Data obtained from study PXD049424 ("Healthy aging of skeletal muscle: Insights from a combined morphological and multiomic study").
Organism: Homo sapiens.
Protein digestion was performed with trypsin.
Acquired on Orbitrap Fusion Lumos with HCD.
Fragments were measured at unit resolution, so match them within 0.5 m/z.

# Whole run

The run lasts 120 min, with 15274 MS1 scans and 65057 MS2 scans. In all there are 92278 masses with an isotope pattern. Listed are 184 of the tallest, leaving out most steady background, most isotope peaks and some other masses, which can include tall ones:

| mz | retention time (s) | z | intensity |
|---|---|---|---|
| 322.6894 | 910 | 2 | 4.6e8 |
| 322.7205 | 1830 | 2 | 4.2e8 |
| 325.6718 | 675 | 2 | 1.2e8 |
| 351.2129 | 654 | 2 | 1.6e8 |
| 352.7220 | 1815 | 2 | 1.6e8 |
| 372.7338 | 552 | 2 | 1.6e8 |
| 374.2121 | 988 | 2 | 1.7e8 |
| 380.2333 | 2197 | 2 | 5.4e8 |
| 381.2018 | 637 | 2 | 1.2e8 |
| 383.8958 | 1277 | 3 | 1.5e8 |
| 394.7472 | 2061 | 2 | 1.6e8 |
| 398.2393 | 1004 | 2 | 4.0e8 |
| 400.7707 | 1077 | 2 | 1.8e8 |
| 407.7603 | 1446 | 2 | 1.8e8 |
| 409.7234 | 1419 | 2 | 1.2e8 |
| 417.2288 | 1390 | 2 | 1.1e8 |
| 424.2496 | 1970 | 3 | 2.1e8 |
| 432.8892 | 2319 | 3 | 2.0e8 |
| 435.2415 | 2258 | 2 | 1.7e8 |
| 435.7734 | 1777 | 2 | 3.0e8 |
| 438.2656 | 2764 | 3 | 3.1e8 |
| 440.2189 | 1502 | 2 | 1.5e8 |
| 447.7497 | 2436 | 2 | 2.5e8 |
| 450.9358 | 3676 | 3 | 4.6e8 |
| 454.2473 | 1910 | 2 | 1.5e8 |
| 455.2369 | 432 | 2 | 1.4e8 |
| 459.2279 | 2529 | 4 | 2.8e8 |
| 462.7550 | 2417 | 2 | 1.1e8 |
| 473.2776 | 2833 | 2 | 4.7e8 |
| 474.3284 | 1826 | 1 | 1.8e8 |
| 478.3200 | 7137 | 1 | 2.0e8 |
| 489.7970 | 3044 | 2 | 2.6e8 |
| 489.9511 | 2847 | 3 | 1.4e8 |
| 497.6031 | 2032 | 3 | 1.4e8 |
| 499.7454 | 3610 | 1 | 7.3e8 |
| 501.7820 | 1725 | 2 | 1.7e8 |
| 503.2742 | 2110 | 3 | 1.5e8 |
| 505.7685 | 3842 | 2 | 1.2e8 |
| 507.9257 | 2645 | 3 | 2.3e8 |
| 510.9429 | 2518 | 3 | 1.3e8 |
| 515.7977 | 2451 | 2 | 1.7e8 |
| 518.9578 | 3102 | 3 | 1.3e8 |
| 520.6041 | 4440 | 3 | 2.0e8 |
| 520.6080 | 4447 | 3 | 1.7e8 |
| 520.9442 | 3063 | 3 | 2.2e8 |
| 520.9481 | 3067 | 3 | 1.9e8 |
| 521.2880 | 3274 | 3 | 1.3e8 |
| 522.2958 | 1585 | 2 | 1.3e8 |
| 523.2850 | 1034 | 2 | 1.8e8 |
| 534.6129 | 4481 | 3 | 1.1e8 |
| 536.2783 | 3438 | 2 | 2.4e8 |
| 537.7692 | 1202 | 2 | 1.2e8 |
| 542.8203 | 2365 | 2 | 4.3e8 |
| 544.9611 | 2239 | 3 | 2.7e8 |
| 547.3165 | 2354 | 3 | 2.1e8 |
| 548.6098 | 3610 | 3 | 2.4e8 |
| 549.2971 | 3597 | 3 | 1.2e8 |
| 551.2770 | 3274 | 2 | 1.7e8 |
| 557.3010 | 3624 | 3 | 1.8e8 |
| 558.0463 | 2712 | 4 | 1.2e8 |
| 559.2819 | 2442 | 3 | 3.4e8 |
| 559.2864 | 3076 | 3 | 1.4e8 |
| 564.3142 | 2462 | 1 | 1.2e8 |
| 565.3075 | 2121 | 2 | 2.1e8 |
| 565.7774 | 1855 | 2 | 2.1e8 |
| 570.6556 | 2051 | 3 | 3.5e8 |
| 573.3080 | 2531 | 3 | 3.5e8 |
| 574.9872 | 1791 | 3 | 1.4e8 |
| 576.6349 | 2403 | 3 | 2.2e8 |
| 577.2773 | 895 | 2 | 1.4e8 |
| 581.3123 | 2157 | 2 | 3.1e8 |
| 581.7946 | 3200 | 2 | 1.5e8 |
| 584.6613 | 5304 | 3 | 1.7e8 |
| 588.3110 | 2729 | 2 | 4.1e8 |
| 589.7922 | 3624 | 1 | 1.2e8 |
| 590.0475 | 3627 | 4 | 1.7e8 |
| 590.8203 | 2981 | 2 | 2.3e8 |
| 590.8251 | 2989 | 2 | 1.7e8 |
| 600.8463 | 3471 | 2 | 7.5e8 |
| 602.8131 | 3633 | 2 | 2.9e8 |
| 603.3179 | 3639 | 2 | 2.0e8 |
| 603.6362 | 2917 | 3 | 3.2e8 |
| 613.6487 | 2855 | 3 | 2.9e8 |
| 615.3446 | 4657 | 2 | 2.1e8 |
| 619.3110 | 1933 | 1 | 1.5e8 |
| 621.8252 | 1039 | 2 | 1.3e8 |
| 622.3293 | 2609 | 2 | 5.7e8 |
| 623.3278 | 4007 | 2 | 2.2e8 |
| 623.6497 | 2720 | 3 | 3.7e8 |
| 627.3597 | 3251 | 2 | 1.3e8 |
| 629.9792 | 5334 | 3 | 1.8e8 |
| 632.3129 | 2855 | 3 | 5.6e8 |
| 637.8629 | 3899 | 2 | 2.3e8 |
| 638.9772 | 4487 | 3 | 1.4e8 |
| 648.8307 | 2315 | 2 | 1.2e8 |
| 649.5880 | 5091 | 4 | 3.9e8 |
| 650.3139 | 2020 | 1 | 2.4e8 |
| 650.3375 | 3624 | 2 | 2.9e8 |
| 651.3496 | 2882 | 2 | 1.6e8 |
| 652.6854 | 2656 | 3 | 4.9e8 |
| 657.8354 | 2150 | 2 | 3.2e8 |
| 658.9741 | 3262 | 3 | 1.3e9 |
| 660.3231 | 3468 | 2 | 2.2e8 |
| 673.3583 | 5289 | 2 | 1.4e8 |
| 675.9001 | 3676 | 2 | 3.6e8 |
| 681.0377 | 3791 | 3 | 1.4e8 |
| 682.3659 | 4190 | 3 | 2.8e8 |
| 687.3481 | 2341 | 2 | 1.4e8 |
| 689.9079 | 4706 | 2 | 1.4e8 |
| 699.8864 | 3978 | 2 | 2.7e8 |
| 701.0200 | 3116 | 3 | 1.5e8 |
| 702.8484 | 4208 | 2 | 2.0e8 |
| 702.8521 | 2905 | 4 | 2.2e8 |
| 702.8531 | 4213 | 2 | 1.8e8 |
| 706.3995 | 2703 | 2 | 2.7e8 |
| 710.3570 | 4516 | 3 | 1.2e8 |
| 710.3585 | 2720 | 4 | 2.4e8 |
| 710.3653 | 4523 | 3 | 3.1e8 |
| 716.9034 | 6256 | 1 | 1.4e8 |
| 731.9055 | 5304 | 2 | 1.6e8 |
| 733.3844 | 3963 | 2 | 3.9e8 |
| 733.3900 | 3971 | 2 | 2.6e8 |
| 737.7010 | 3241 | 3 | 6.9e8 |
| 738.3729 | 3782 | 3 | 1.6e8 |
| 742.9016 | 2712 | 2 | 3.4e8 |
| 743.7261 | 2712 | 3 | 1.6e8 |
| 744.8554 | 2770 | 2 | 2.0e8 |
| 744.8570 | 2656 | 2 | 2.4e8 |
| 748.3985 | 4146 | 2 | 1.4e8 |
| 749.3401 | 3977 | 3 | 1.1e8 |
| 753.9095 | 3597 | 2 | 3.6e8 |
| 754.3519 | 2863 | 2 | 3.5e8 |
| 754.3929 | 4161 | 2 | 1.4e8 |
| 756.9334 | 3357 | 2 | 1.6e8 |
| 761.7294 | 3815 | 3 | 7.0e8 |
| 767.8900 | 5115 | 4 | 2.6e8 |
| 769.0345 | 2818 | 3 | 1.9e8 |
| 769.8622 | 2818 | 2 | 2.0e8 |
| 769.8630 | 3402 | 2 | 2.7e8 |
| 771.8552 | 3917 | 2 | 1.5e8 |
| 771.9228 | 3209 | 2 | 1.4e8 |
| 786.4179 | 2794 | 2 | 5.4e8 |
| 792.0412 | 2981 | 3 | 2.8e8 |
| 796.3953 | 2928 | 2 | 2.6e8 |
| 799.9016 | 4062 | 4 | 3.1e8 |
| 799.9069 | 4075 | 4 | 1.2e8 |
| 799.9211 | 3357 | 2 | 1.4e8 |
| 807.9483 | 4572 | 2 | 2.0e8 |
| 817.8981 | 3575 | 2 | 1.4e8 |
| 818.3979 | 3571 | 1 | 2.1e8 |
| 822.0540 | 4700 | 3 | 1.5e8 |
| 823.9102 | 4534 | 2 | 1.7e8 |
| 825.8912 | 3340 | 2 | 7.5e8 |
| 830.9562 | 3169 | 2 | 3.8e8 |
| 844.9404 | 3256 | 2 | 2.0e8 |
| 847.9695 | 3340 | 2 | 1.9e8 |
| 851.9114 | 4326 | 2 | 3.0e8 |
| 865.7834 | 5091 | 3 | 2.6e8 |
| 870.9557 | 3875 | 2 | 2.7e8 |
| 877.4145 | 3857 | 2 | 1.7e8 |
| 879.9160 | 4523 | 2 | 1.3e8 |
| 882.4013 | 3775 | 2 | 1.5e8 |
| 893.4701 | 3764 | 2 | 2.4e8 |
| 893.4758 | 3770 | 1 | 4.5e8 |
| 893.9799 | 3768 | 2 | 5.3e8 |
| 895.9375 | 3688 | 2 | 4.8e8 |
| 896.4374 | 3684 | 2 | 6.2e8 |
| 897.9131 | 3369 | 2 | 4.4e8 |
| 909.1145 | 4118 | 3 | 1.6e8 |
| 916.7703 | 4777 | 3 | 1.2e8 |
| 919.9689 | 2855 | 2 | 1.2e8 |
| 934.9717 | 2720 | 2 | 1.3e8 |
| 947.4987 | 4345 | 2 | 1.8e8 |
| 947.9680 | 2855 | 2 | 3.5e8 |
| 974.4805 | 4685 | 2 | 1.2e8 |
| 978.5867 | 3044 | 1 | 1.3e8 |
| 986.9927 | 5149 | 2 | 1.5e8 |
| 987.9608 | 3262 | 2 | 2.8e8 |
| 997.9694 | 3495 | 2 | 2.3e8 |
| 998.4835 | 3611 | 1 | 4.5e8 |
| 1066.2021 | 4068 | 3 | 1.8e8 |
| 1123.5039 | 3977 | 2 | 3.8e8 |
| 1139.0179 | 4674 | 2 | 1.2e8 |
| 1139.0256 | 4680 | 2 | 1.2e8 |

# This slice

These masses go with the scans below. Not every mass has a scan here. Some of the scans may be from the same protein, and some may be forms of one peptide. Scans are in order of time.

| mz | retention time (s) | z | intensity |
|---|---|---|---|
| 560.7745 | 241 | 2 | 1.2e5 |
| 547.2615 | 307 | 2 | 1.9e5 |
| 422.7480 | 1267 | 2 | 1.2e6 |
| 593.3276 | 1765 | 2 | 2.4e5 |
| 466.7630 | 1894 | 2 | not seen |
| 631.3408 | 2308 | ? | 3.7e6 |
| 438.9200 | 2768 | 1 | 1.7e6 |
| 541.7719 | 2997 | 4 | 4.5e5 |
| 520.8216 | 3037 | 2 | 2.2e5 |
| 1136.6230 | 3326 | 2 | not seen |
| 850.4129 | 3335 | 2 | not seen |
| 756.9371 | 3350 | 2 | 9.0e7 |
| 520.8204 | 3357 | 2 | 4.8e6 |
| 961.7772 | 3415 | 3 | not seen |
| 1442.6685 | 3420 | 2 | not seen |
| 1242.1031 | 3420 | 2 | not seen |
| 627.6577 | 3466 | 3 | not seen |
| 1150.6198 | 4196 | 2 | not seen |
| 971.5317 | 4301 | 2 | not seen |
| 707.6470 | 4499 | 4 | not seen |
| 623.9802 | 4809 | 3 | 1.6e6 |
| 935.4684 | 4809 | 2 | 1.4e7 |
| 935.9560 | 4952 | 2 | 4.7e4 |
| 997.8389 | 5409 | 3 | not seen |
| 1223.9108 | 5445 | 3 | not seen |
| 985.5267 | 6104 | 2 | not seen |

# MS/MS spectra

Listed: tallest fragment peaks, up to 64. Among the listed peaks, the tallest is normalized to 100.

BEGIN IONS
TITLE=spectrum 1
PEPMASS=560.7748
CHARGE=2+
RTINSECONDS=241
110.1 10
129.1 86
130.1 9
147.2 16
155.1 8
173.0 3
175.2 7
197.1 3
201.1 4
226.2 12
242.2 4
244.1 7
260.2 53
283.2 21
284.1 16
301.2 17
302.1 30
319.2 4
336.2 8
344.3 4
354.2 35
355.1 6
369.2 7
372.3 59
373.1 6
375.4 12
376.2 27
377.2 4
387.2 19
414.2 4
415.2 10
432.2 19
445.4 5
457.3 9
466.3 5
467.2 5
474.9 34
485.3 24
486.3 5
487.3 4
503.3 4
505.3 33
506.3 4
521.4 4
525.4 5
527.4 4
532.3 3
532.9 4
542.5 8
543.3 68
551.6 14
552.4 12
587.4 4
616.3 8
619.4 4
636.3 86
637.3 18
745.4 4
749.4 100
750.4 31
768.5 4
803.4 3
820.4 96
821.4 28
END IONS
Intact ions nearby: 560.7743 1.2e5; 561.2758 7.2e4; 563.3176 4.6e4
Peak identities:
175.2  y1 +R
319.2  y3 +SG
376.2  y4 +G
505.3  y5 +E
636.3  y6 +M
749.4  y7 +I
375.4  y7^2
820.4  y8 +A
474.9  y9^2 +K
532.3  y10^2 +D
173.0  b2 +GD
301.2  b3 +K
372.3  b4 +A
485.3  b5 +I
616.3  b6 +M
745.4  b7 +E
302.1  y3-17
619.4  y6-17
803.4  y8-17
155.1  b2-18
283.2  b3-18
354.2  b4-18
344.3  a4
457.3  a5
355.1  b4-18 isotope
373.1  b4 isotope
377.2  y4 isotope
486.3  b5 isotope
506.3  y5 isotope
637.3  y6 isotope
750.4  y7 isotope
821.4  y8 isotope
Assignment: GDKAIMEGSGR
P(correct): 0.99

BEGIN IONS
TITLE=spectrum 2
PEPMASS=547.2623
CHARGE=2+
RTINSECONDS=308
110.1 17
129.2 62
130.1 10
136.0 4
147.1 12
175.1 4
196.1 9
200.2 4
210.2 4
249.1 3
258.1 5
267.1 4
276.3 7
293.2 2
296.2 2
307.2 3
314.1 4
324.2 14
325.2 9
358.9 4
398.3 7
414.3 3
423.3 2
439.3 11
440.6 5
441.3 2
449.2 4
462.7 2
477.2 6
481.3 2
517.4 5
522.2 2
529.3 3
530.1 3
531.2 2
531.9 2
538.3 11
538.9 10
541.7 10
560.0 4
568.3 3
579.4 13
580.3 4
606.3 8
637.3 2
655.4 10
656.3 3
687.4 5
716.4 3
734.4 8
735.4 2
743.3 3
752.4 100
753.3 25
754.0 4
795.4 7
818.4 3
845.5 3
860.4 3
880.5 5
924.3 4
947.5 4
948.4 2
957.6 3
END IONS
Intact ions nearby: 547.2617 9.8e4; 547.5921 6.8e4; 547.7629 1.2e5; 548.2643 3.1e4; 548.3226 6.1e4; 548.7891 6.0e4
Peak identities:
147.1  y1 +K
276.3  y2 +E
568.3  y4 +EY
752.4  y6 +PS
880.5  y7 +K
818.4  b7
947.5  b8 +E
129.2  y1-18
734.4  y6-18
196.1  b2-18
324.2  b3-18
439.3  y3 or b4
655.4  y5 or b6
538.3  parent-18^2
753.3  y6 isotope
948.4  b8 isotope
Assignment: [+27.9949]-NAKPSEYEK
P(correct): 0.80

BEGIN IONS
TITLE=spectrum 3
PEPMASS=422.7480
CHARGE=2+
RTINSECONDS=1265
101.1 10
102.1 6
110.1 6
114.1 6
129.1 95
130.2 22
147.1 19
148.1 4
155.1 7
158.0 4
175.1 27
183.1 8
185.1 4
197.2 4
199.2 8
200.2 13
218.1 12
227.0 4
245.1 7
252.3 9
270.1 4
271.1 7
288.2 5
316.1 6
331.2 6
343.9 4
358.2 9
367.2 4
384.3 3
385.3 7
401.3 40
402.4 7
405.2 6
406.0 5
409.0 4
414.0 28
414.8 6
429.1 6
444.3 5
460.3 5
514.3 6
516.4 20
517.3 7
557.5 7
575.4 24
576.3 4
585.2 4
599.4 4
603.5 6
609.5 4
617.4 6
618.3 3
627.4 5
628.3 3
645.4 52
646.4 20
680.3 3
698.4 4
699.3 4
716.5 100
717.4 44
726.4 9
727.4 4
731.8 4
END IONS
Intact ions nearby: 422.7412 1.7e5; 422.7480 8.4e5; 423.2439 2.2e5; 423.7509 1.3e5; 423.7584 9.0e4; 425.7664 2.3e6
Peak identities:
175.1  y1 +R
288.2  y2 +L
401.3  y3 +L
516.4  y4 +D
645.4  y5 +E
716.5  y6 +A
200.2  b2 +KA
444.3  b4 +ED
557.5  b5 +L
384.3  y3-17
627.4  y5-18
698.4  y6-18
183.1  b2-17
101.1  a1
414.0  parent-18^2
402.4  y3 isotope
517.3  y4 isotope
646.4  y5 isotope
717.4  y6 isotope
Assignment: KAEDLLR
P(correct): 0.99

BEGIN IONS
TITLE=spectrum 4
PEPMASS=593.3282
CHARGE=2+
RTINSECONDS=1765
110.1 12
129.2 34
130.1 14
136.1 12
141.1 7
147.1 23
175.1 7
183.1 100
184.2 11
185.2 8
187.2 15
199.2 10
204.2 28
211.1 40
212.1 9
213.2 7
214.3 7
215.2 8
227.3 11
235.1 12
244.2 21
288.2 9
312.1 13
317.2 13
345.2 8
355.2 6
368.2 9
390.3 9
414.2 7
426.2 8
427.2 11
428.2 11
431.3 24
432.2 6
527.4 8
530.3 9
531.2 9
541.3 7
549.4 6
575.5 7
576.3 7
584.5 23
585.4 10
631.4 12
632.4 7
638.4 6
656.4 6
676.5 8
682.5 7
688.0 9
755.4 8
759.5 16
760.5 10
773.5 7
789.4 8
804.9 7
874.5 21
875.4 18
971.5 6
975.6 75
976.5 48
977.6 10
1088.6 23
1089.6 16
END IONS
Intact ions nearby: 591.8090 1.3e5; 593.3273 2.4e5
Peak identities:
147.1  y1 +K
204.2  y2 +G
317.2  y3 +L
431.3  y4 +N
530.3  y5 +V
631.4  y6 +T
759.5  y7 +Q
874.5  y8 +D
975.6  y9 +T
1088.6  y10 +L
211.1  b2 +PL
312.1  b3 +T
427.2  b4 +D
656.4  b6 +QT
755.4  b7 +V
129.2  y1-18
187.2  y2-17
414.2  y4-17
638.4  b6-18
183.1  a2
584.5  parent-18^2
432.2  y4 isotope
760.5  y7 isotope
976.5  y9 isotope
1089.6  y10 isotope
Assignment: PLTDQTVNLGK
P(correct): 0.99

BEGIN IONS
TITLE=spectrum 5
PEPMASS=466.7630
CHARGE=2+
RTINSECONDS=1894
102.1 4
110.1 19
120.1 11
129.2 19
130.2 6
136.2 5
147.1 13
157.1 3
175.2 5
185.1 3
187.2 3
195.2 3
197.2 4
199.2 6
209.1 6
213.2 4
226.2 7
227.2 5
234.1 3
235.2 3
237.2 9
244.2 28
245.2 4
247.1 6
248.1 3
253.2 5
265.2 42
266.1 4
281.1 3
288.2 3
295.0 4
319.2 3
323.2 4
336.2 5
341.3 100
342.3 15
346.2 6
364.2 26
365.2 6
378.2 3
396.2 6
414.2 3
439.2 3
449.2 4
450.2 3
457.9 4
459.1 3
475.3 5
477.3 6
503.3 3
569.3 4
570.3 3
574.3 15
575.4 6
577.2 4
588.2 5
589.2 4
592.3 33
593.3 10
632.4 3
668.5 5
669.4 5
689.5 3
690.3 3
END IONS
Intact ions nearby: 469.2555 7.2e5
Peak identities:
147.1  y1 +K
244.2  y2 +P
341.3  y3 +P
569.3  y5 +ID
668.5  y6 +V
265.2  b2 +[+27.9949]-VH
364.2  b3 +V
477.3  b4 +I
592.3  b5 +D
689.5  b6 +P
129.2  y1-18
226.2  y2-18
323.2  y3-18
439.2  y4-17
247.1  b2-18
346.2  b3-18
574.3  b5-18
237.2  a2
110.1  imm H
365.2  b3 isotope
575.4  b5-18 isotope
593.3  b5 isotope
Assignment: [+27.9949]-VHVIDPPK
P(correct): 0.85

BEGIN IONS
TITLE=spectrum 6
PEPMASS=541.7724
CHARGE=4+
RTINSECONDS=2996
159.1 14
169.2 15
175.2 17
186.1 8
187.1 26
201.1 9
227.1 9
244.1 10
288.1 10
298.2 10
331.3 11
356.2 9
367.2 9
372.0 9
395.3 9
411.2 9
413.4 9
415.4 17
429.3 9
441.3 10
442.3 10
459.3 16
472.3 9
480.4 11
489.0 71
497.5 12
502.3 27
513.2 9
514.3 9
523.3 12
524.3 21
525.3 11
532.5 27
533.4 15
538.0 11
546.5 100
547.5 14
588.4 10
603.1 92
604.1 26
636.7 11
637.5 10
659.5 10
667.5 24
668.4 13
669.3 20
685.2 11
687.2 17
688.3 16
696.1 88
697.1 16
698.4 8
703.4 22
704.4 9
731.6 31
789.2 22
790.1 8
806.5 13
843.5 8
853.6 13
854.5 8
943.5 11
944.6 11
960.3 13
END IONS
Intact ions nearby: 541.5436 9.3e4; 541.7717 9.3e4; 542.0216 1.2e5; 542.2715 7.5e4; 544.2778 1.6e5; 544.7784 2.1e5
Peak identities:
175.2  y1 +R
331.3  y2 +R
489.0  y8^2
546.5  y9^2 +D
603.1  y10^2 +L
696.1  y12^2 +GE
731.6  y13^2 +A
789.2  y14^2 +D
588.4  b6
703.4  b7 +D
960.3  b10 +AGE
441.3  b5-18 or y3-18
442.3  b5-17 or y3-17
459.3  b5 or y3
667.5  y11^2 or y5-18
685.2  b7-18 or y5
853.6  b17^2 or y15^2
704.4  b7 isotope
Assignment: SGEGQEDAGELDFSGLLKRR
P(correct): 0.99

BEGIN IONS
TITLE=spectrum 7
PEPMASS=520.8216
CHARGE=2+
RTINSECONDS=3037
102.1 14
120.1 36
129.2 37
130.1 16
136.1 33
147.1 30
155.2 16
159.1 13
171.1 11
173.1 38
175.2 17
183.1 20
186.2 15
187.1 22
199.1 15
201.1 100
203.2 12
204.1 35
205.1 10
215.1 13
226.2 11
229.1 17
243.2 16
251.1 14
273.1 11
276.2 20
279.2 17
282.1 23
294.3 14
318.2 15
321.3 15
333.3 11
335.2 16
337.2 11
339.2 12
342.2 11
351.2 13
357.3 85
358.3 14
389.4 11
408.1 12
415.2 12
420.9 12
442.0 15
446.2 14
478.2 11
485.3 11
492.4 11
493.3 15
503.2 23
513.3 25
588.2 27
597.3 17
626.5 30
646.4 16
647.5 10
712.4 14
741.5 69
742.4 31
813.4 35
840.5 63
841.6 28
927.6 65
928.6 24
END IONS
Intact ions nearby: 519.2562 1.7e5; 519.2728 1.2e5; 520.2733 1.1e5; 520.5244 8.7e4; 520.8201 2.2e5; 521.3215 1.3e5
Peak identities:
147.1  y1 +K
357.3  y3 +PL
513.3  y4 +K[+27.9949]
626.5  y5 +L
741.5  y6 +D
840.5  y7 +V
420.9  y7^2
927.6  y8 +S
201.1  b2 +LS
415.2  b4 +VD
129.2  y1-18
243.2  y2-17
339.2  y3-18
183.1  b2-18
173.1  a2
358.3  y3 isotope
742.4  y6 isotope
841.6  y7 isotope
928.6  y8 isotope
Assignment: LSVDLK[+27.9949]PLK
P(correct): 0.90

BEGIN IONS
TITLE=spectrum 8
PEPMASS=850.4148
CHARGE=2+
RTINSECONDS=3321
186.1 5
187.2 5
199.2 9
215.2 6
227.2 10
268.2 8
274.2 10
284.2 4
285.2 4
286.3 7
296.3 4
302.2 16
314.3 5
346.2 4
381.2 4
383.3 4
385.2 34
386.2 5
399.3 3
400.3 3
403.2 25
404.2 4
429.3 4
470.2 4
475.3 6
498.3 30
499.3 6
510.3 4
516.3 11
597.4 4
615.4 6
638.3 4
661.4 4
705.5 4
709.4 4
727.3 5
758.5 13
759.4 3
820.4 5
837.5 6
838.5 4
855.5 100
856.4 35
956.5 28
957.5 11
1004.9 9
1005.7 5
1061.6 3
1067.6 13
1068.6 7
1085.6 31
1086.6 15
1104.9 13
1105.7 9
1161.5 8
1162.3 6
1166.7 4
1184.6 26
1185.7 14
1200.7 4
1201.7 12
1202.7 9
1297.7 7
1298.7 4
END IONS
Peak identities:
346.2  y3 +QAK
475.3  y4 +E
661.4  y6 +GE
758.5  y7 +P
855.5  y8 +P
956.5  y9 +T
1085.6  y10 +E
1184.6  y11 +V
1297.7  y12 +L
302.2  b2 +DW
403.2  b3 +T
516.3  b4 +L
615.4  b5 +V
837.5  y8-18
1067.6  y10-18
1166.7  y11-18
284.2  b2-18
385.2  b3-18
498.3  b4-18
597.4  b5-18
727.3  b6-17
274.2  a2
404.2  b3 isotope
499.3  b4-18 isotope
759.4  y7 isotope
856.4  y8 isotope
957.5  y9 isotope
1086.6  y10 isotope
1185.7  y11 isotope
1298.7  y12 isotope
Assignment: DWTLVETPPGEEQAK
P(correct): 0.99

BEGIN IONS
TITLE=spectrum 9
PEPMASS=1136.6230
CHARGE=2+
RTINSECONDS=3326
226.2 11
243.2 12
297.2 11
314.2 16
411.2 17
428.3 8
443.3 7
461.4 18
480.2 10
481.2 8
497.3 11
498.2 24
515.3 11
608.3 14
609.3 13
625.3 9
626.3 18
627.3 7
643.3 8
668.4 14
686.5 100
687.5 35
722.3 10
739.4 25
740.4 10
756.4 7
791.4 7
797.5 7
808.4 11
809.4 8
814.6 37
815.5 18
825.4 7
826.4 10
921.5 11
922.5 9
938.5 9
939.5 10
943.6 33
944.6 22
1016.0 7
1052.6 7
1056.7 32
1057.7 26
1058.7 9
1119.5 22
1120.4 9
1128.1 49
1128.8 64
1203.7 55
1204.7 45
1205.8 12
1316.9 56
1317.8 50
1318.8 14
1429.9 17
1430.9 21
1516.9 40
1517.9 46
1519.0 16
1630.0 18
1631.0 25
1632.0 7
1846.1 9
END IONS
Peak identities:
461.4  y5
686.5  y7 +PQ
814.6  y8 +K
943.6  y9 +E
1056.7  y10 +I
1203.7  y11 +F
1316.9  y12 +L
1429.9  y13 +I
1516.9  y14 +S
1630.0  y15 +L
1016.0  y19^2
243.2  b2 +QN
314.2  b3 +A
428.3  b4 +N
515.3  b5 +S
643.3  b6 +Q
756.4  b7 +L
443.3  y5-18
668.4  y7-18
797.5  y8-17
226.2  b2-17
297.2  b3-17
411.2  b4-17
497.3  b5-18
498.2  b5-17
625.3  b6-18
626.3  b6-17
739.4  b7-17
825.4  b8-18
826.4  b8-17
938.5  b9-18
939.5  b9-17
1052.6  b10-17
1128.1  parent-18^2
627.3  b6-17 isotope
687.5  y7 isotope
740.4  b7-17 isotope
944.6  y9 isotope
1057.7  y10 isotope
1204.7  y11 isotope
1317.8  y12 isotope
1517.9  y14 isotope
Assignment: QNANSQLSILFIEKPQGGTVK
P(correct): 0.99

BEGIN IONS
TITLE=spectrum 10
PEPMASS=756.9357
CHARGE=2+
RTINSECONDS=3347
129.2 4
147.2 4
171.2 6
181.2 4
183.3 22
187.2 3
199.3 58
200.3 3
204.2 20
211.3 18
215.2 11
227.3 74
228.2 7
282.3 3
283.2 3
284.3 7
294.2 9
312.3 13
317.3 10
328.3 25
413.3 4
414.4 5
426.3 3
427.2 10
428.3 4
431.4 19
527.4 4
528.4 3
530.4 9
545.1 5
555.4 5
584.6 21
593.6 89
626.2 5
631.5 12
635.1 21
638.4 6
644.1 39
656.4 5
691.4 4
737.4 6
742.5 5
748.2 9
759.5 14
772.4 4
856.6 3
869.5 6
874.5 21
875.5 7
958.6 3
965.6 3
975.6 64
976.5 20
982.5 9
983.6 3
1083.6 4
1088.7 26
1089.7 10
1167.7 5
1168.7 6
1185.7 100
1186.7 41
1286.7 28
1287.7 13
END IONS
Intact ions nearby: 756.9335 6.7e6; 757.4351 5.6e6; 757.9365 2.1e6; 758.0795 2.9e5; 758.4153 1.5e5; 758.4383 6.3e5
Against scan 4, this peptide measures about 327.21 Da heavier. Recurring here: that scan's y3, y4, y5, y6, y7, y8, y9 and y10.
Peak identities:
147.2  y1 +K
204.2  y2 +G
317.3  y3 +L
431.4  y4 +N
530.4  y5 +V
631.5  y6 +T
759.5  y7 +Q
874.5  y8 +D
975.6  y9 +T
1088.7  y10 +L
545.1  y10^2
1185.7  y11 +P
593.6  y11^2
1286.7  y12 +T
644.1  y12^2
227.3  b2 +IL
328.3  b3 +T
129.2  y1-18
187.2  y2-17
413.3  y4-18
414.4  y4-17
742.5  y7-17
856.6  y8-18
958.6  y9-17
1167.7  y11-18
635.1  y12-18^2
691.4  y13-18^2
737.4  b7-17
965.6  b9-18
199.3  a2
748.2  parent-18^2
875.5  y8 isotope
976.5  y9 isotope
1089.7  y10 isotope
1186.7  y11 isotope
1287.7  y12 isotope
Assignment: ILTPLTDQTVNLGK
P(correct): 0.99

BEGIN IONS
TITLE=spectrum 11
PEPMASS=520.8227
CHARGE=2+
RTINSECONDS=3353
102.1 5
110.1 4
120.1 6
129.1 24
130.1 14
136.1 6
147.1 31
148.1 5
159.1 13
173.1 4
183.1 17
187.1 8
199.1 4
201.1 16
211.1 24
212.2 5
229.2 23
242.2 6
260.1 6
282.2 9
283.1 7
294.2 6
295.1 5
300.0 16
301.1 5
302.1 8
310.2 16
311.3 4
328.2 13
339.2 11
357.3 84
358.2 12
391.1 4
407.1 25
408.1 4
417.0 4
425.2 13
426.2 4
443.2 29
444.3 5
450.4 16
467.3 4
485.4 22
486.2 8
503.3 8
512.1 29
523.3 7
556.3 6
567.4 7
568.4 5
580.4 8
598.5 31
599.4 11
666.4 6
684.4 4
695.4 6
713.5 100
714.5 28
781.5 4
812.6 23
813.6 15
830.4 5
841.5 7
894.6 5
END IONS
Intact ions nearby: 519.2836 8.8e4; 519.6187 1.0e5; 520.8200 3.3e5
Peak identities:
147.1  y1 +K
260.1  y2 +L
357.3  y3 +P
485.4  y4 +K
598.5  y5 +L
300.0  y5^2
713.5  y6 +D
812.6  y7 +V
407.1  y7^2
450.4  y8^2 +S
229.2  b2 +[+27.9949]-LS
328.2  b3 +V
443.2  b4 +D
556.3  b5 +L
684.4  b6 +K
781.5  b7 +P
894.6  b8 +L
129.1  y1-18
242.2  y2-18
339.2  y3-18
580.4  y5-18
695.4  y6-18
211.1  b2-18
310.2  b3-18
425.2  b4-18
666.4  b6-18
201.1  a2
512.1  parent-18^2
358.2  y3 isotope
426.2  b4-18 isotope
444.3  b4 isotope
486.2  y4 isotope
599.4  y5 isotope
714.5  y6 isotope
813.6  y7 isotope
Assignment: [+27.9949]-LSVDLKPLK
P(correct): 0.85

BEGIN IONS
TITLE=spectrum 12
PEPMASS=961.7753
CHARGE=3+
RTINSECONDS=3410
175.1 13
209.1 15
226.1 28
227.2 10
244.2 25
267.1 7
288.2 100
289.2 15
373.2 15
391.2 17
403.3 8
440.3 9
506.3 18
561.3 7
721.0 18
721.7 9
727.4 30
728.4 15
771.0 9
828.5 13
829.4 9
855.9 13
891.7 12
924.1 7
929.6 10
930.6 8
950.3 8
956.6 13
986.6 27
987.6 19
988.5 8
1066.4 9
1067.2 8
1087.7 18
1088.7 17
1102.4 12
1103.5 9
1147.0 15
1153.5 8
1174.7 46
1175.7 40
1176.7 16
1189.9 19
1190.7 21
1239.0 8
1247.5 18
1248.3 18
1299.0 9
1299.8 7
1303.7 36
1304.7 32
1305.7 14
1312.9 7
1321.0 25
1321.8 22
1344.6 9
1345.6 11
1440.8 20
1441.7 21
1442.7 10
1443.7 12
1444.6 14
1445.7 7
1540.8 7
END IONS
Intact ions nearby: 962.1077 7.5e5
Peak identities:
175.1  y1 +R
288.2  y2 +I
403.3  y3 +D
727.4  y6 +PNI
828.5  y7 +T
929.6  y8 +T
986.6  y9 +G
1087.7  y10 +T
1174.7  y11 +S
1303.7  y12 +E
1440.8  y13 +H
721.0  y13^2
891.7  y16^2 +LEV
1066.4  y19^2 +SFD
1189.9  y21^2 +SC[+57.0215]
1247.5  y22^2 +D
1321.0  y23^2 +F
244.2  b2 +DK
391.2  b3 +F
506.3  b4 +D
1102.4  b9
1344.6  b11 +LE
1443.7  b12 +V
1299.0  b23^2
226.1  b2-18
373.2  b3-18
728.4  y6 isotope
829.4  y7 isotope
987.6  y9 isotope
1103.5  b9 isotope
1175.7  y11 isotope
1304.7  y12 isotope
1441.7  y13 isotope
Assignment: DKFDSC[+57.0215]SFDLEVHESTGTTPNIDIR
P(correct): 0.99

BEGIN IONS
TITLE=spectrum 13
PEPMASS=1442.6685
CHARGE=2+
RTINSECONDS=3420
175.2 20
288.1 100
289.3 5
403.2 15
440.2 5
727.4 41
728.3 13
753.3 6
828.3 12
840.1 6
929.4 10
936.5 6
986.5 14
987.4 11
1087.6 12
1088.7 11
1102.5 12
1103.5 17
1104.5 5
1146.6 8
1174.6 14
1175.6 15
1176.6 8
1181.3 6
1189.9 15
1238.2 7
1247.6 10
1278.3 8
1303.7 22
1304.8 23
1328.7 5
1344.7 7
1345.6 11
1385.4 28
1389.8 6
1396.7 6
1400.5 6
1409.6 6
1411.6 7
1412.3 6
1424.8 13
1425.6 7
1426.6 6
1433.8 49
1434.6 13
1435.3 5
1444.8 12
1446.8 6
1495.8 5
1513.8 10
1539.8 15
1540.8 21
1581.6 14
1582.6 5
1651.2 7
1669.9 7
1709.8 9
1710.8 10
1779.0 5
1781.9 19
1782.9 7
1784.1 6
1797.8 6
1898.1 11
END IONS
Peak identities:
175.2  y1 +R
288.1  y2 +I
403.2  y3 +D
727.4  y6 +PNI
828.3  y7 +T
929.4  y8 +T
986.5  y9 +G
1087.6  y10 +T
1174.6  y11 +S
1303.7  y12 +E
1539.8  y14 +VH
1781.9  y16 +LE
1189.9  y21^2
753.3  b6
987.4  b8 +SF
1102.5  b9 +D
1344.7  b11 +LE
1709.8  b14 +VHE
1238.2  y22-18^2
1175.6  b21-18^2
728.3  y6 isotope
1088.7  y10 isotope
1710.8  b14 isotope
1782.9  y16 isotope
Assignment: DKFDSC[+57.0215]SFDLEVHESTGTTPNIDIR with an M+1 precursor
P(correct): 0.99

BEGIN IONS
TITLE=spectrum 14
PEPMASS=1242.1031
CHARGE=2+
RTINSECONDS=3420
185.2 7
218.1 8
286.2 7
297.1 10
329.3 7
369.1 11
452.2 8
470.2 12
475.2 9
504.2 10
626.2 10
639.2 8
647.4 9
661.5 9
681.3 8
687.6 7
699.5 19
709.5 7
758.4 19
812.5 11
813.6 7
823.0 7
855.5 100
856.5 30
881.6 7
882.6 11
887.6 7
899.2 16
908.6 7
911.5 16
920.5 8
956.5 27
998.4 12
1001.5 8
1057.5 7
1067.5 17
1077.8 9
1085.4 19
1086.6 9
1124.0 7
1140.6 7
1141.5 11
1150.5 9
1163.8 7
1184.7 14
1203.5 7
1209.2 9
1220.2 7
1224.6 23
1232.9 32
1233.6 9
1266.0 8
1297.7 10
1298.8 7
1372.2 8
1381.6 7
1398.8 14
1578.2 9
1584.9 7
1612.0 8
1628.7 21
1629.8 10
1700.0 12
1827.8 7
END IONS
Relative to scan 8, this peptide measures about 783.38 Da heavier. Shared peaks include that scan's y4, y6, y7, y8, y9, y11 and y12.
Peak identities:
218.1  y2 +AK
475.2  y4 +EQ
661.5  y6 +GE
758.4  y7 +P
855.5  y8 +P
956.5  y9 +T
1184.7  y11 +VE
1297.7  y12 +L
1584.9  y14 +WT
1700.0  y15 +D
1827.8  y16 +K
1163.8  y22^2
286.2  b3 +[+27.9949]-EAG
899.2  b9
1628.7  b15
329.3  y3-17
369.1  b4-18
470.2  b5-18
881.6  b9-18
882.6  b9-17
1612.0  b15-17
1057.5  a10
1067.5  b10-18 or y10-18
1085.4  b10 or y10
1398.8  y13 or b13
1232.9  parent-18^2
856.5  y8 isotope
1298.8  y12 isotope
1629.8  b15 isotope
Assignment: [+27.9949]-EAGTTPAKDWTLVETPPGEEQAK
P(correct): 0.85

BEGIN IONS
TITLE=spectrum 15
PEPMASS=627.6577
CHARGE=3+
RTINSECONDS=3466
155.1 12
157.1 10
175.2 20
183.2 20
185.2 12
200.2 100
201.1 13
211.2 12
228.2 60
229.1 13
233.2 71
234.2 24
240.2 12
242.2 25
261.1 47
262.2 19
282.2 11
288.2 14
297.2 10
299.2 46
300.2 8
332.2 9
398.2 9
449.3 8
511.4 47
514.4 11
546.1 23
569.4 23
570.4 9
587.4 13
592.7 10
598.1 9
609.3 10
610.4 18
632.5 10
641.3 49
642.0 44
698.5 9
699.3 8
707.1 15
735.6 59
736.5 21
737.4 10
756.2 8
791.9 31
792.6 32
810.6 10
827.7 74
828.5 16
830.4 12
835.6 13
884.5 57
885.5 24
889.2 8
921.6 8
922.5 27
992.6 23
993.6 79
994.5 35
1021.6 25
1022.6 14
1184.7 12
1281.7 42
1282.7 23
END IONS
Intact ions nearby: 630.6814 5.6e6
Peak identities:
175.2  y1 +R
288.2  y2 +L
569.4  y5 +PLA
698.5  y6 +E
884.5  y8 +GE
1021.6  y9 +H
511.4  y9^2
1184.7  y10 +Y
1281.7  y11 +P
641.3  y11^2
707.1  y12^2 +M
735.6  y13^2 +G
791.9  y14^2 +L
827.7  y15^2 +A
228.2  b2 +NL
299.2  b3 +A
157.1  y1-18
632.5  y11-18^2
211.2  b2-17
282.2  b3-17
200.2  a2
592.7  y10^2 or b11^2
570.4  y5 isotope
885.5  y8 isotope
1022.6  y9 isotope
1282.7  y11 isotope
Assignment: NLALGMPYHGEEPLALR
P(correct): 0.90

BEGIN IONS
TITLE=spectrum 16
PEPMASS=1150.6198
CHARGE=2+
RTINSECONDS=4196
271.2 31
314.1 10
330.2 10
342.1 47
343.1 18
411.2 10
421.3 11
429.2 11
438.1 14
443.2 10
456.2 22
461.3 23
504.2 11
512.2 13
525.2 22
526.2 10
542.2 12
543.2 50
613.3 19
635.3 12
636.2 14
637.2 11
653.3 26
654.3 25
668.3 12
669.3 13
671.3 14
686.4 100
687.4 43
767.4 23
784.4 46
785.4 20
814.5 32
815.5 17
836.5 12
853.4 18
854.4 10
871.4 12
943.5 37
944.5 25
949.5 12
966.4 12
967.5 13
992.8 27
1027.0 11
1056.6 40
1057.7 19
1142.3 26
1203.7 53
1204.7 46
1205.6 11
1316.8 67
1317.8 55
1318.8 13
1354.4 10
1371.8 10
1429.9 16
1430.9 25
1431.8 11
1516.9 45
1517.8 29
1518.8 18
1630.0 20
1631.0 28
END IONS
Compared with scan 9, this peptide measures about 27.99 Da heavier. The peaks in common include that scan's y8, y9, y10, y11, y12, y13, y14 and y15. Moved by the same mass: that scan's b2 to 271.2, b3 to 342.1, b4 to 456.2, b5 to 543.2, b6 to 671.3.
Peak identities:
461.3  y5
686.4  y7 +PQ
814.5  y8 +K
943.5  y9 +E
1056.6  y10 +I
1203.7  y11 +F
1316.8  y12 +L
1429.9  y13 +I
1516.9  y14 +S
1630.0  y15 +L
271.2  b2 +[+27.9949]-QN
342.1  b3 +A
456.2  b4 +N
543.2  b5 +S
671.3  b6 +Q
784.4  b7 +L
871.4  b8 +S
330.2  y3-17
443.2  y5-18
669.3  y7-17
438.1  b4-18
525.2  b5-18
653.3  b6-18
767.4  b7-17
853.4  b8-18
966.4  b9-18
967.5  b9-17
314.1  a3
687.4  y7 isotope
785.4  b7 isotope
815.5  y8 isotope
944.5  y9 isotope
1057.7  y10 isotope
1204.7  y11 isotope
1317.8  y12 isotope
1517.8  y14 isotope
Assignment: [+27.9949]-QNANSQLSILFIEKPQGGTVK
P(correct): 0.90

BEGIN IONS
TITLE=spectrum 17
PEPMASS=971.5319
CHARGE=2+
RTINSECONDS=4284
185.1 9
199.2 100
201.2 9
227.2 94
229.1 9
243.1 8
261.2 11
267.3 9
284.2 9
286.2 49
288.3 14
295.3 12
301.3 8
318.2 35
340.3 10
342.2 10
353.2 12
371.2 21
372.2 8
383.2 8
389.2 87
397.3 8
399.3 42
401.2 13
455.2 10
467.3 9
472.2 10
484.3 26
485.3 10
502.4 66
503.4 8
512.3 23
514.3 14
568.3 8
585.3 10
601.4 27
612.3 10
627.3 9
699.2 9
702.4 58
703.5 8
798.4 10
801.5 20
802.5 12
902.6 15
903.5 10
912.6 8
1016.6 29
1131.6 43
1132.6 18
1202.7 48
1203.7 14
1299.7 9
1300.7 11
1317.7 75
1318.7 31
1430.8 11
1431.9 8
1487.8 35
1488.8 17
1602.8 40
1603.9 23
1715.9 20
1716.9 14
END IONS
Peak identities:
261.2  y2 +NK
318.2  y3 +G
389.2  y4 +A
502.4  y5 +I
601.4  y6 +V
702.4  y7 +T
801.5  y8 +V
902.6  y9 +T
1016.6  y10 +N
1131.6  y11 +D
1202.7  y12 +A
1317.7  y13 +D
1430.8  y14 +L
1487.8  y15 +G
1602.8  y16 +D
1715.9  y17 +L
227.2  b2 +II
340.3  b3 +L
455.2  b4 +D
512.3  b5 +G
243.1  y2-18
301.3  y3-17
371.2  y4-18
1299.7  y13-18
1300.7  y13-17
199.2  a2
484.3  a5 or y5-18
503.4  y5 isotope
703.5  y7 isotope
802.5  y8 isotope
903.5  y9 isotope
1132.6  y11 isotope
1203.7  y12 isotope
1318.7  y13 isotope
1431.9  y14 isotope
1488.8  y15 isotope
1603.9  y16 isotope
1716.9  y17 isotope
Assignment: IILDGLDADNTVTVIAGNK
P(correct): 0.99

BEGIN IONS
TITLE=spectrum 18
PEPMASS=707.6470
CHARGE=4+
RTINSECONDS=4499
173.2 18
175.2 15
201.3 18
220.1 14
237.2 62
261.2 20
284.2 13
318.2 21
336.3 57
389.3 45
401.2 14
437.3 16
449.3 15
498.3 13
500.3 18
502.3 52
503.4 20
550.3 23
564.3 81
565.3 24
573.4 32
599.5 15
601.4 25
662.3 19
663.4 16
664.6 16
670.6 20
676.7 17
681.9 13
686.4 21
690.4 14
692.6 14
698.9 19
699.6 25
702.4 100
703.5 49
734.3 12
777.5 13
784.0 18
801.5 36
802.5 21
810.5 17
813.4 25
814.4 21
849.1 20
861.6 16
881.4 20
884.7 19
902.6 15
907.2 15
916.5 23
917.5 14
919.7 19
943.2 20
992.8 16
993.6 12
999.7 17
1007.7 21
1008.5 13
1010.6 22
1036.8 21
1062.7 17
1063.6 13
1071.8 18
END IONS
Relative to scan 17, the neutral mass is about 885.51 Da heavier. Recurring here: that scan's y2, y3, y4, y5, y6, y7, y8 and y9.
Peak identities:
261.2  y2 +NK
318.2  y3 +G
389.3  y4 +A
502.3  y5 +I
601.4  y6 +V
702.4  y7 +T
801.5  y8 +V
902.6  y9 +T
237.2  b2 +VH
336.3  b3 +V
449.3  b4 +I
564.3  b5 +D
999.7  b9
500.3  b9^2
699.6  b13^2
849.1  b16^2 +LDA
503.4  y5 isotope
565.3  b5 isotope
703.5  y7 isotope
802.5  y8 isotope
Assignment: VHVIDPPKIILDGLDADNTVTVIAGNK
P(correct): 0.99

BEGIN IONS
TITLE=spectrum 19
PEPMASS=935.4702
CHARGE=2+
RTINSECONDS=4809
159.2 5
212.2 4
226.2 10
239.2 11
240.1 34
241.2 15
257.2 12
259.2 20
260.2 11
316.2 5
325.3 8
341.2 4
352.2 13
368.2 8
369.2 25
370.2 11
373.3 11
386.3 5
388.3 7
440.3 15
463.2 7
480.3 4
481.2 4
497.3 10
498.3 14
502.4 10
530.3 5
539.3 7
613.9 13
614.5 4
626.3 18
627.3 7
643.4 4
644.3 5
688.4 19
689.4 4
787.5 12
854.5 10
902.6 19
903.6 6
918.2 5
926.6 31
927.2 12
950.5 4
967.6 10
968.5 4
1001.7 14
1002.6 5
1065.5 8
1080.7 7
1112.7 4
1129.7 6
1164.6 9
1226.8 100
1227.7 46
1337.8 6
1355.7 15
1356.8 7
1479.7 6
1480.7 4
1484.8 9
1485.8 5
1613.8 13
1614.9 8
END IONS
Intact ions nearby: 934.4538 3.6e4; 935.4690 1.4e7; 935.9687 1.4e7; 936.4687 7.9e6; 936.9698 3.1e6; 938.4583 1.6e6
Peak identities:
260.2  y2 +LK
373.3  y3 +L
502.4  y4 +E
688.4  y5 +W
787.5  y6 +V
902.6  y7 +D
1001.7  y8 +V
1129.7  y9 +Q
1226.8  y10 +P
613.9  y10^2
1355.7  y11 +E
1484.8  y12 +E
1613.8  y13 +E
257.2  b2 +QQ
386.3  b3 +E
644.3  b5 +EE
968.5  b8 +PQV
1112.7  y9-17
1337.8  y11-18
239.2  b2-18
240.1  b2-17
368.2  b3-18
369.2  b3-17
497.3  b4-18
498.3  b4-17
626.3  b5-18
950.5  b8-18
1065.5  b9-18
1164.6  b10-18
1479.7  b12-18
926.6  parent-18^2
159.2  imm W
689.4  y5 isotope
903.6  y7 isotope
1002.6  y8 isotope
1227.7  y10 isotope
1356.8  y11 isotope
1485.8  y12 isotope
1614.9  y13 isotope
Assignment: QQEEEPQVDVWELLK
P(correct): 0.99

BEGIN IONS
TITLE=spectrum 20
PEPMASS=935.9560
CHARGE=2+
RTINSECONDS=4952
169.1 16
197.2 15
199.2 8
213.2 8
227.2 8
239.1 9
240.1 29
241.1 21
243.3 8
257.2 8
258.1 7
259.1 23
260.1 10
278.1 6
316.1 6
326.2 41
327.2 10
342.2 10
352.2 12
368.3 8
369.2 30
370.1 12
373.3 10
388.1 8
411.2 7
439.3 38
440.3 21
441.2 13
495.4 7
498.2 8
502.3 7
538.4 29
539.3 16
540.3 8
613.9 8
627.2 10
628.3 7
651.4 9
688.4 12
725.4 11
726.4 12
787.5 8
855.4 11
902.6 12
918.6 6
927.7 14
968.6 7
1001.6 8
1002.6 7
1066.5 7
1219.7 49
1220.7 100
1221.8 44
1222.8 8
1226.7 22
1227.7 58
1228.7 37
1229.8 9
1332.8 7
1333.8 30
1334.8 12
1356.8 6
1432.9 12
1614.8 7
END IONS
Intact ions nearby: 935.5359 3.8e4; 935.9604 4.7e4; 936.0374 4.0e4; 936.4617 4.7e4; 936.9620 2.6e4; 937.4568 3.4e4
Compared with scan 19, this peptide measures about 0.97 Da heavier. The peaks in common include scan 19's y3, y4, y5, y6, y7, y8, y10 and y10^2.
Peak identities:
373.3  y3 +LLK
502.3  y4 +E
688.4  y5 +W
787.5  y6 +V
902.6  y7 +D
1001.6  y8 +V
1226.7  y10 +PQ
613.9  y10^2
243.3  y2-17
240.1  b2-18
369.2  b3-18
498.2  b4-18
627.2  b5-18
725.4  b6-17
1066.5  b9-18
Assignment: QQ[+0.9840]EEEPQVDVWELLK
P(correct): 0.50
Lower-ranked matches: Q[+0.9840]QEEEPQVDVWELLK 0.30; QQEEEPQ[+0.9840]VDVWELLK 0.10
Localization is not certain.

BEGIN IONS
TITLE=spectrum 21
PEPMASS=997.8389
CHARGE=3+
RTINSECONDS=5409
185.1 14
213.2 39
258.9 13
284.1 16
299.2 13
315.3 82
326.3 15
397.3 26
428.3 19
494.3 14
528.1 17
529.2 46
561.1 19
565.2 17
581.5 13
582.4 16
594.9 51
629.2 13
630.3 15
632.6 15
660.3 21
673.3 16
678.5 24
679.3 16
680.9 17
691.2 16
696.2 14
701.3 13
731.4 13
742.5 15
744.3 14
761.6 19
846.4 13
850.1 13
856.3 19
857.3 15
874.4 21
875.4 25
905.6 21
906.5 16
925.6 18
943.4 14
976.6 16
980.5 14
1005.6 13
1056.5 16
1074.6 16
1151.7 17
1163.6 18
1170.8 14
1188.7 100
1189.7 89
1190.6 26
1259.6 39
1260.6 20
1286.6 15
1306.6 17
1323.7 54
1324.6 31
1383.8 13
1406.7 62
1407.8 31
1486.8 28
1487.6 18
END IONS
Peak identities:
315.3  y3 +PAK
428.3  y4 +L
529.2  y5 +T
742.5  y7 +NV
905.6  y8 +Y
976.6  y9 +A
1188.7  y11 +PD
594.9  y11^2
1259.6  y12 +A
1406.7  y13 +F
213.2  b2 +LV
326.3  b3 +I
397.3  b4 +A
582.4  b6 +NA
925.6  b9 +LTE
1151.7  b11 +D[-18.0106]E
1323.7  b13 +GD
1486.8  b14 +Y
494.3  b5-17
678.5  b7-17
1005.6  b10-17
1306.6  b13-17
185.1  a2
744.3  b14^2 or y14-18^2
1189.7  y11 isotope
1260.6  y12 isotope
1324.6  b13 isotope
1407.8  y13 isotope
1487.6  b14 isotope
Assignment: LVIANALTED[-18.0106]EGDYVFAPDAYNVTLPAK
P(correct): 0.40
Lower-ranked matches: LVIANALTEDEGD[-18.0106]YVFAPDAYNVTLPAK 0.20; LVIANALT[-18.0106]EDEGDYVFAPDAYNVTLPAK 0.15; LVIANALTEDE[-18.0106]GDYVFAPDAYNVTLPAK 0.10
Localization is not certain.

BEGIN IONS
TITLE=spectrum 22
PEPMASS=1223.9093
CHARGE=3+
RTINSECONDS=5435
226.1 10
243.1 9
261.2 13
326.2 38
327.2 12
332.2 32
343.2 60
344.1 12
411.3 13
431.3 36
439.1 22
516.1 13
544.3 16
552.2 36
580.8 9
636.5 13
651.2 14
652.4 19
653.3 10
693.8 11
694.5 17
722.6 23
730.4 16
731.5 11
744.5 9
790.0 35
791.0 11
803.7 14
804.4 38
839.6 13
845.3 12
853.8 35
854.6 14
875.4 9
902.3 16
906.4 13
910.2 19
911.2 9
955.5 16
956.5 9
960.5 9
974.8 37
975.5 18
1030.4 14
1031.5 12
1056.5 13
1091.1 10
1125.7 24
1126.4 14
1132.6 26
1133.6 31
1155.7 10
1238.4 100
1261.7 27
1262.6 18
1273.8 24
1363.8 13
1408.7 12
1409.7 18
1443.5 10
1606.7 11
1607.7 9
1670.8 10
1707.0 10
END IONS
Peak identities:
261.2  y2 +NK
332.2  y3 +A
431.3  y4 +V
544.3  y5 +I
730.4  y6 +W
1132.6  y10
1261.7  y11 +E
1408.7  y12 +F
343.2  b2 +WR
652.4  b5 +PPD
902.3  b7 +HI
1030.4  b9 +GA
516.1  b9^2
636.5  b12^2 +AGL
693.8  b13^2 +D
722.6  b14^2 +G
853.8  b16^2 +YV
910.2  b17^2 +L
974.8  b18^2 +E
1056.5  b19^2 +Y
243.1  y2-18
1133.6  y19-18^2
326.2  b2-17
1606.7  b15 or y29-18^2
653.3  b5 isotope
1262.6  y11 isotope
Assignment: WRPPDHIGAAGLDGYVLEYC[+47.9847]FEGTEDWIVANK
P(correct): 0.85

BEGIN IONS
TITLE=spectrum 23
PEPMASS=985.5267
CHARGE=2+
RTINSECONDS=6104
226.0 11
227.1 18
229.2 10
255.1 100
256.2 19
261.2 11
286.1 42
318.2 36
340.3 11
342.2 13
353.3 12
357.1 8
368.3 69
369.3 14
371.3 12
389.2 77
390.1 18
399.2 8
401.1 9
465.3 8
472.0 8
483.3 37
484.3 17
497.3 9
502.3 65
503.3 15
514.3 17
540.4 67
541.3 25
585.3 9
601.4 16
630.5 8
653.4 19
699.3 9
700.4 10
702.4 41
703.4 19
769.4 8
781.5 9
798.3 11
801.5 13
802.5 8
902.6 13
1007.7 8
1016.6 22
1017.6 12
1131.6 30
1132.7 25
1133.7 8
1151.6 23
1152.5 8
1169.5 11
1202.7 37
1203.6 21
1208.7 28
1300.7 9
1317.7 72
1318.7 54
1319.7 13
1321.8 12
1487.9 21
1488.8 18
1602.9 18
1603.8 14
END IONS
Relative to scan 17, the neutral mass is about 27.99 Da heavier. The peaks in common include scan 17's y8, y9, y10, y11, y12, y13, y15 and y16. Shifted by that mass: scan 17's b2 to 255.1, b3 to 368.3, b4 to 483.3, b5 to 540.4.
Peak identities:
261.2  y2 +NK
318.2  y3 +G
389.2  y4 +A
502.3  y5 +I
601.4  y6 +V
702.4  y7 +T
801.5  y8 +V
902.6  y9 +T
1016.6  y10 +N
1131.6  y11 +D
1202.7  y12 +A
1317.7  y13 +D
1487.9  y15 +GL
1602.9  y16 +D
255.1  b2 +[+27.9949]-II
368.3  b3 +L
483.3  b4 +D
540.4  b5 +G
653.4  b6 +L
1169.5  b11
371.3  y4-18
1300.7  y13-17
465.3  b4-18
1151.6  b11-18
227.1  a2
340.3  a3
369.3  b3 isotope
390.1  y4 isotope
503.3  y5 isotope
541.3  b5 isotope
703.4  y7 isotope
802.5  y8 isotope
1017.6  y10 isotope
1132.7  y11 isotope
1152.5  b11-18 isotope
1203.6  y12 isotope
1318.7  y13 isotope
1488.8  y15 isotope
1603.8  y16 isotope
Assignment: [+27.9949]-IILDGLDADNTVTVIAGNK
P(correct): 0.85

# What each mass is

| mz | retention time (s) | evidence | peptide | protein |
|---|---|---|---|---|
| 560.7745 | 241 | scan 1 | GDKAIMEGSGR | MYBPC1 |
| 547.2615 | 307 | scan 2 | [+27.9949]-NAKPSEYEK (uncertain) | MYBPC1, if the peptide is right |
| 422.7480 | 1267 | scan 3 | KAEDLLR | MYBPC1 |
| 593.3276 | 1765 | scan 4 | PLTDQTVNLGK | MYBPC1 |
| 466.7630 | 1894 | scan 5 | [+27.9949]-VHVIDPPK | MYBPC1 |
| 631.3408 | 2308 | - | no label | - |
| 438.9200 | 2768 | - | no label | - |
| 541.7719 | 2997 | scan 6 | SGEGQEDAGELDFSGLLKRR | MYBPC1 |
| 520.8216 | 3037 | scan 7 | LSVDLK[+27.9949]PLK | MYBPC1 |
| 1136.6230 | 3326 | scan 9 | QNANSQLSILFIEKPQGGTVK | MYBPC1 |
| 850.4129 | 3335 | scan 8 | DWTLVETPPGEEQAK | MYBPC1 |
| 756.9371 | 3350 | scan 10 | ILTPLTDQTVNLGK | MYBPC1 |
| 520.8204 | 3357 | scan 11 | [+27.9949]-LSVDLKPLK | MYBPC1 |
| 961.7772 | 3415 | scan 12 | DKFDSC[+57.0215]SFDLEVHESTGTTPNIDIR | MYBPC1 |
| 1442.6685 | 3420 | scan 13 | DKFDSC[+57.0215]SFDLEVHESTGTTPNIDIR with an M+1 precursor | MYBPC1 |
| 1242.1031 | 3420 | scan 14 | [+27.9949]-EAGTTPAKDWTLVETPPGEEQAK | MYBPC1 |
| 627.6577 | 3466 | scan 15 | NLALGMPYHGEEPLALR | SPTB |
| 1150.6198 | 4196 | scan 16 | [+27.9949]-QNANSQLSILFIEKPQGGTVK | MYBPC1 |
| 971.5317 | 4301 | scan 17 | IILDGLDADNTVTVIAGNK | MYBPC1 |
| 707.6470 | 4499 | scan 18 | VHVIDPPKIILDGLDADNTVTVIAGNK | MYBPC1 |
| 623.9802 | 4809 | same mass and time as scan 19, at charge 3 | QQEEEPQVDVWELLK | MYBPC1 |
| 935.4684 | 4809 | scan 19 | QQEEEPQVDVWELLK | MYBPC1 |
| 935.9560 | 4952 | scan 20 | QQ[+0.9840]EEEPQVDVWELLK (site uncertain) | MYBPC1 |
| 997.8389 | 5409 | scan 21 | LVIANALTED[-18.0106]EGDYVFAPDAYNVTLPAK (site uncertain) | MYBPC1 |
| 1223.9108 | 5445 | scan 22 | WRPPDHIGAAGLDGYVLEYC[+47.9847]FEGTEDWIVANK | a variant or close relative of MYBPC1 |
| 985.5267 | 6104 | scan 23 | [+27.9949]-IILDGLDADNTVTVIAGNK | MYBPC1 |

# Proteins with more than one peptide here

- Scans 1, 3, 4, 5, 6, 7, 8, 9, 10, 11, 12, 13, 14, 16, 17, 18, 19, 20, 21, 22 and 23: 16 peptides of Myosin-binding protein C, slow-type (MYBPC1, Q00872) or of its close relatives. Scan 2 may belong here too.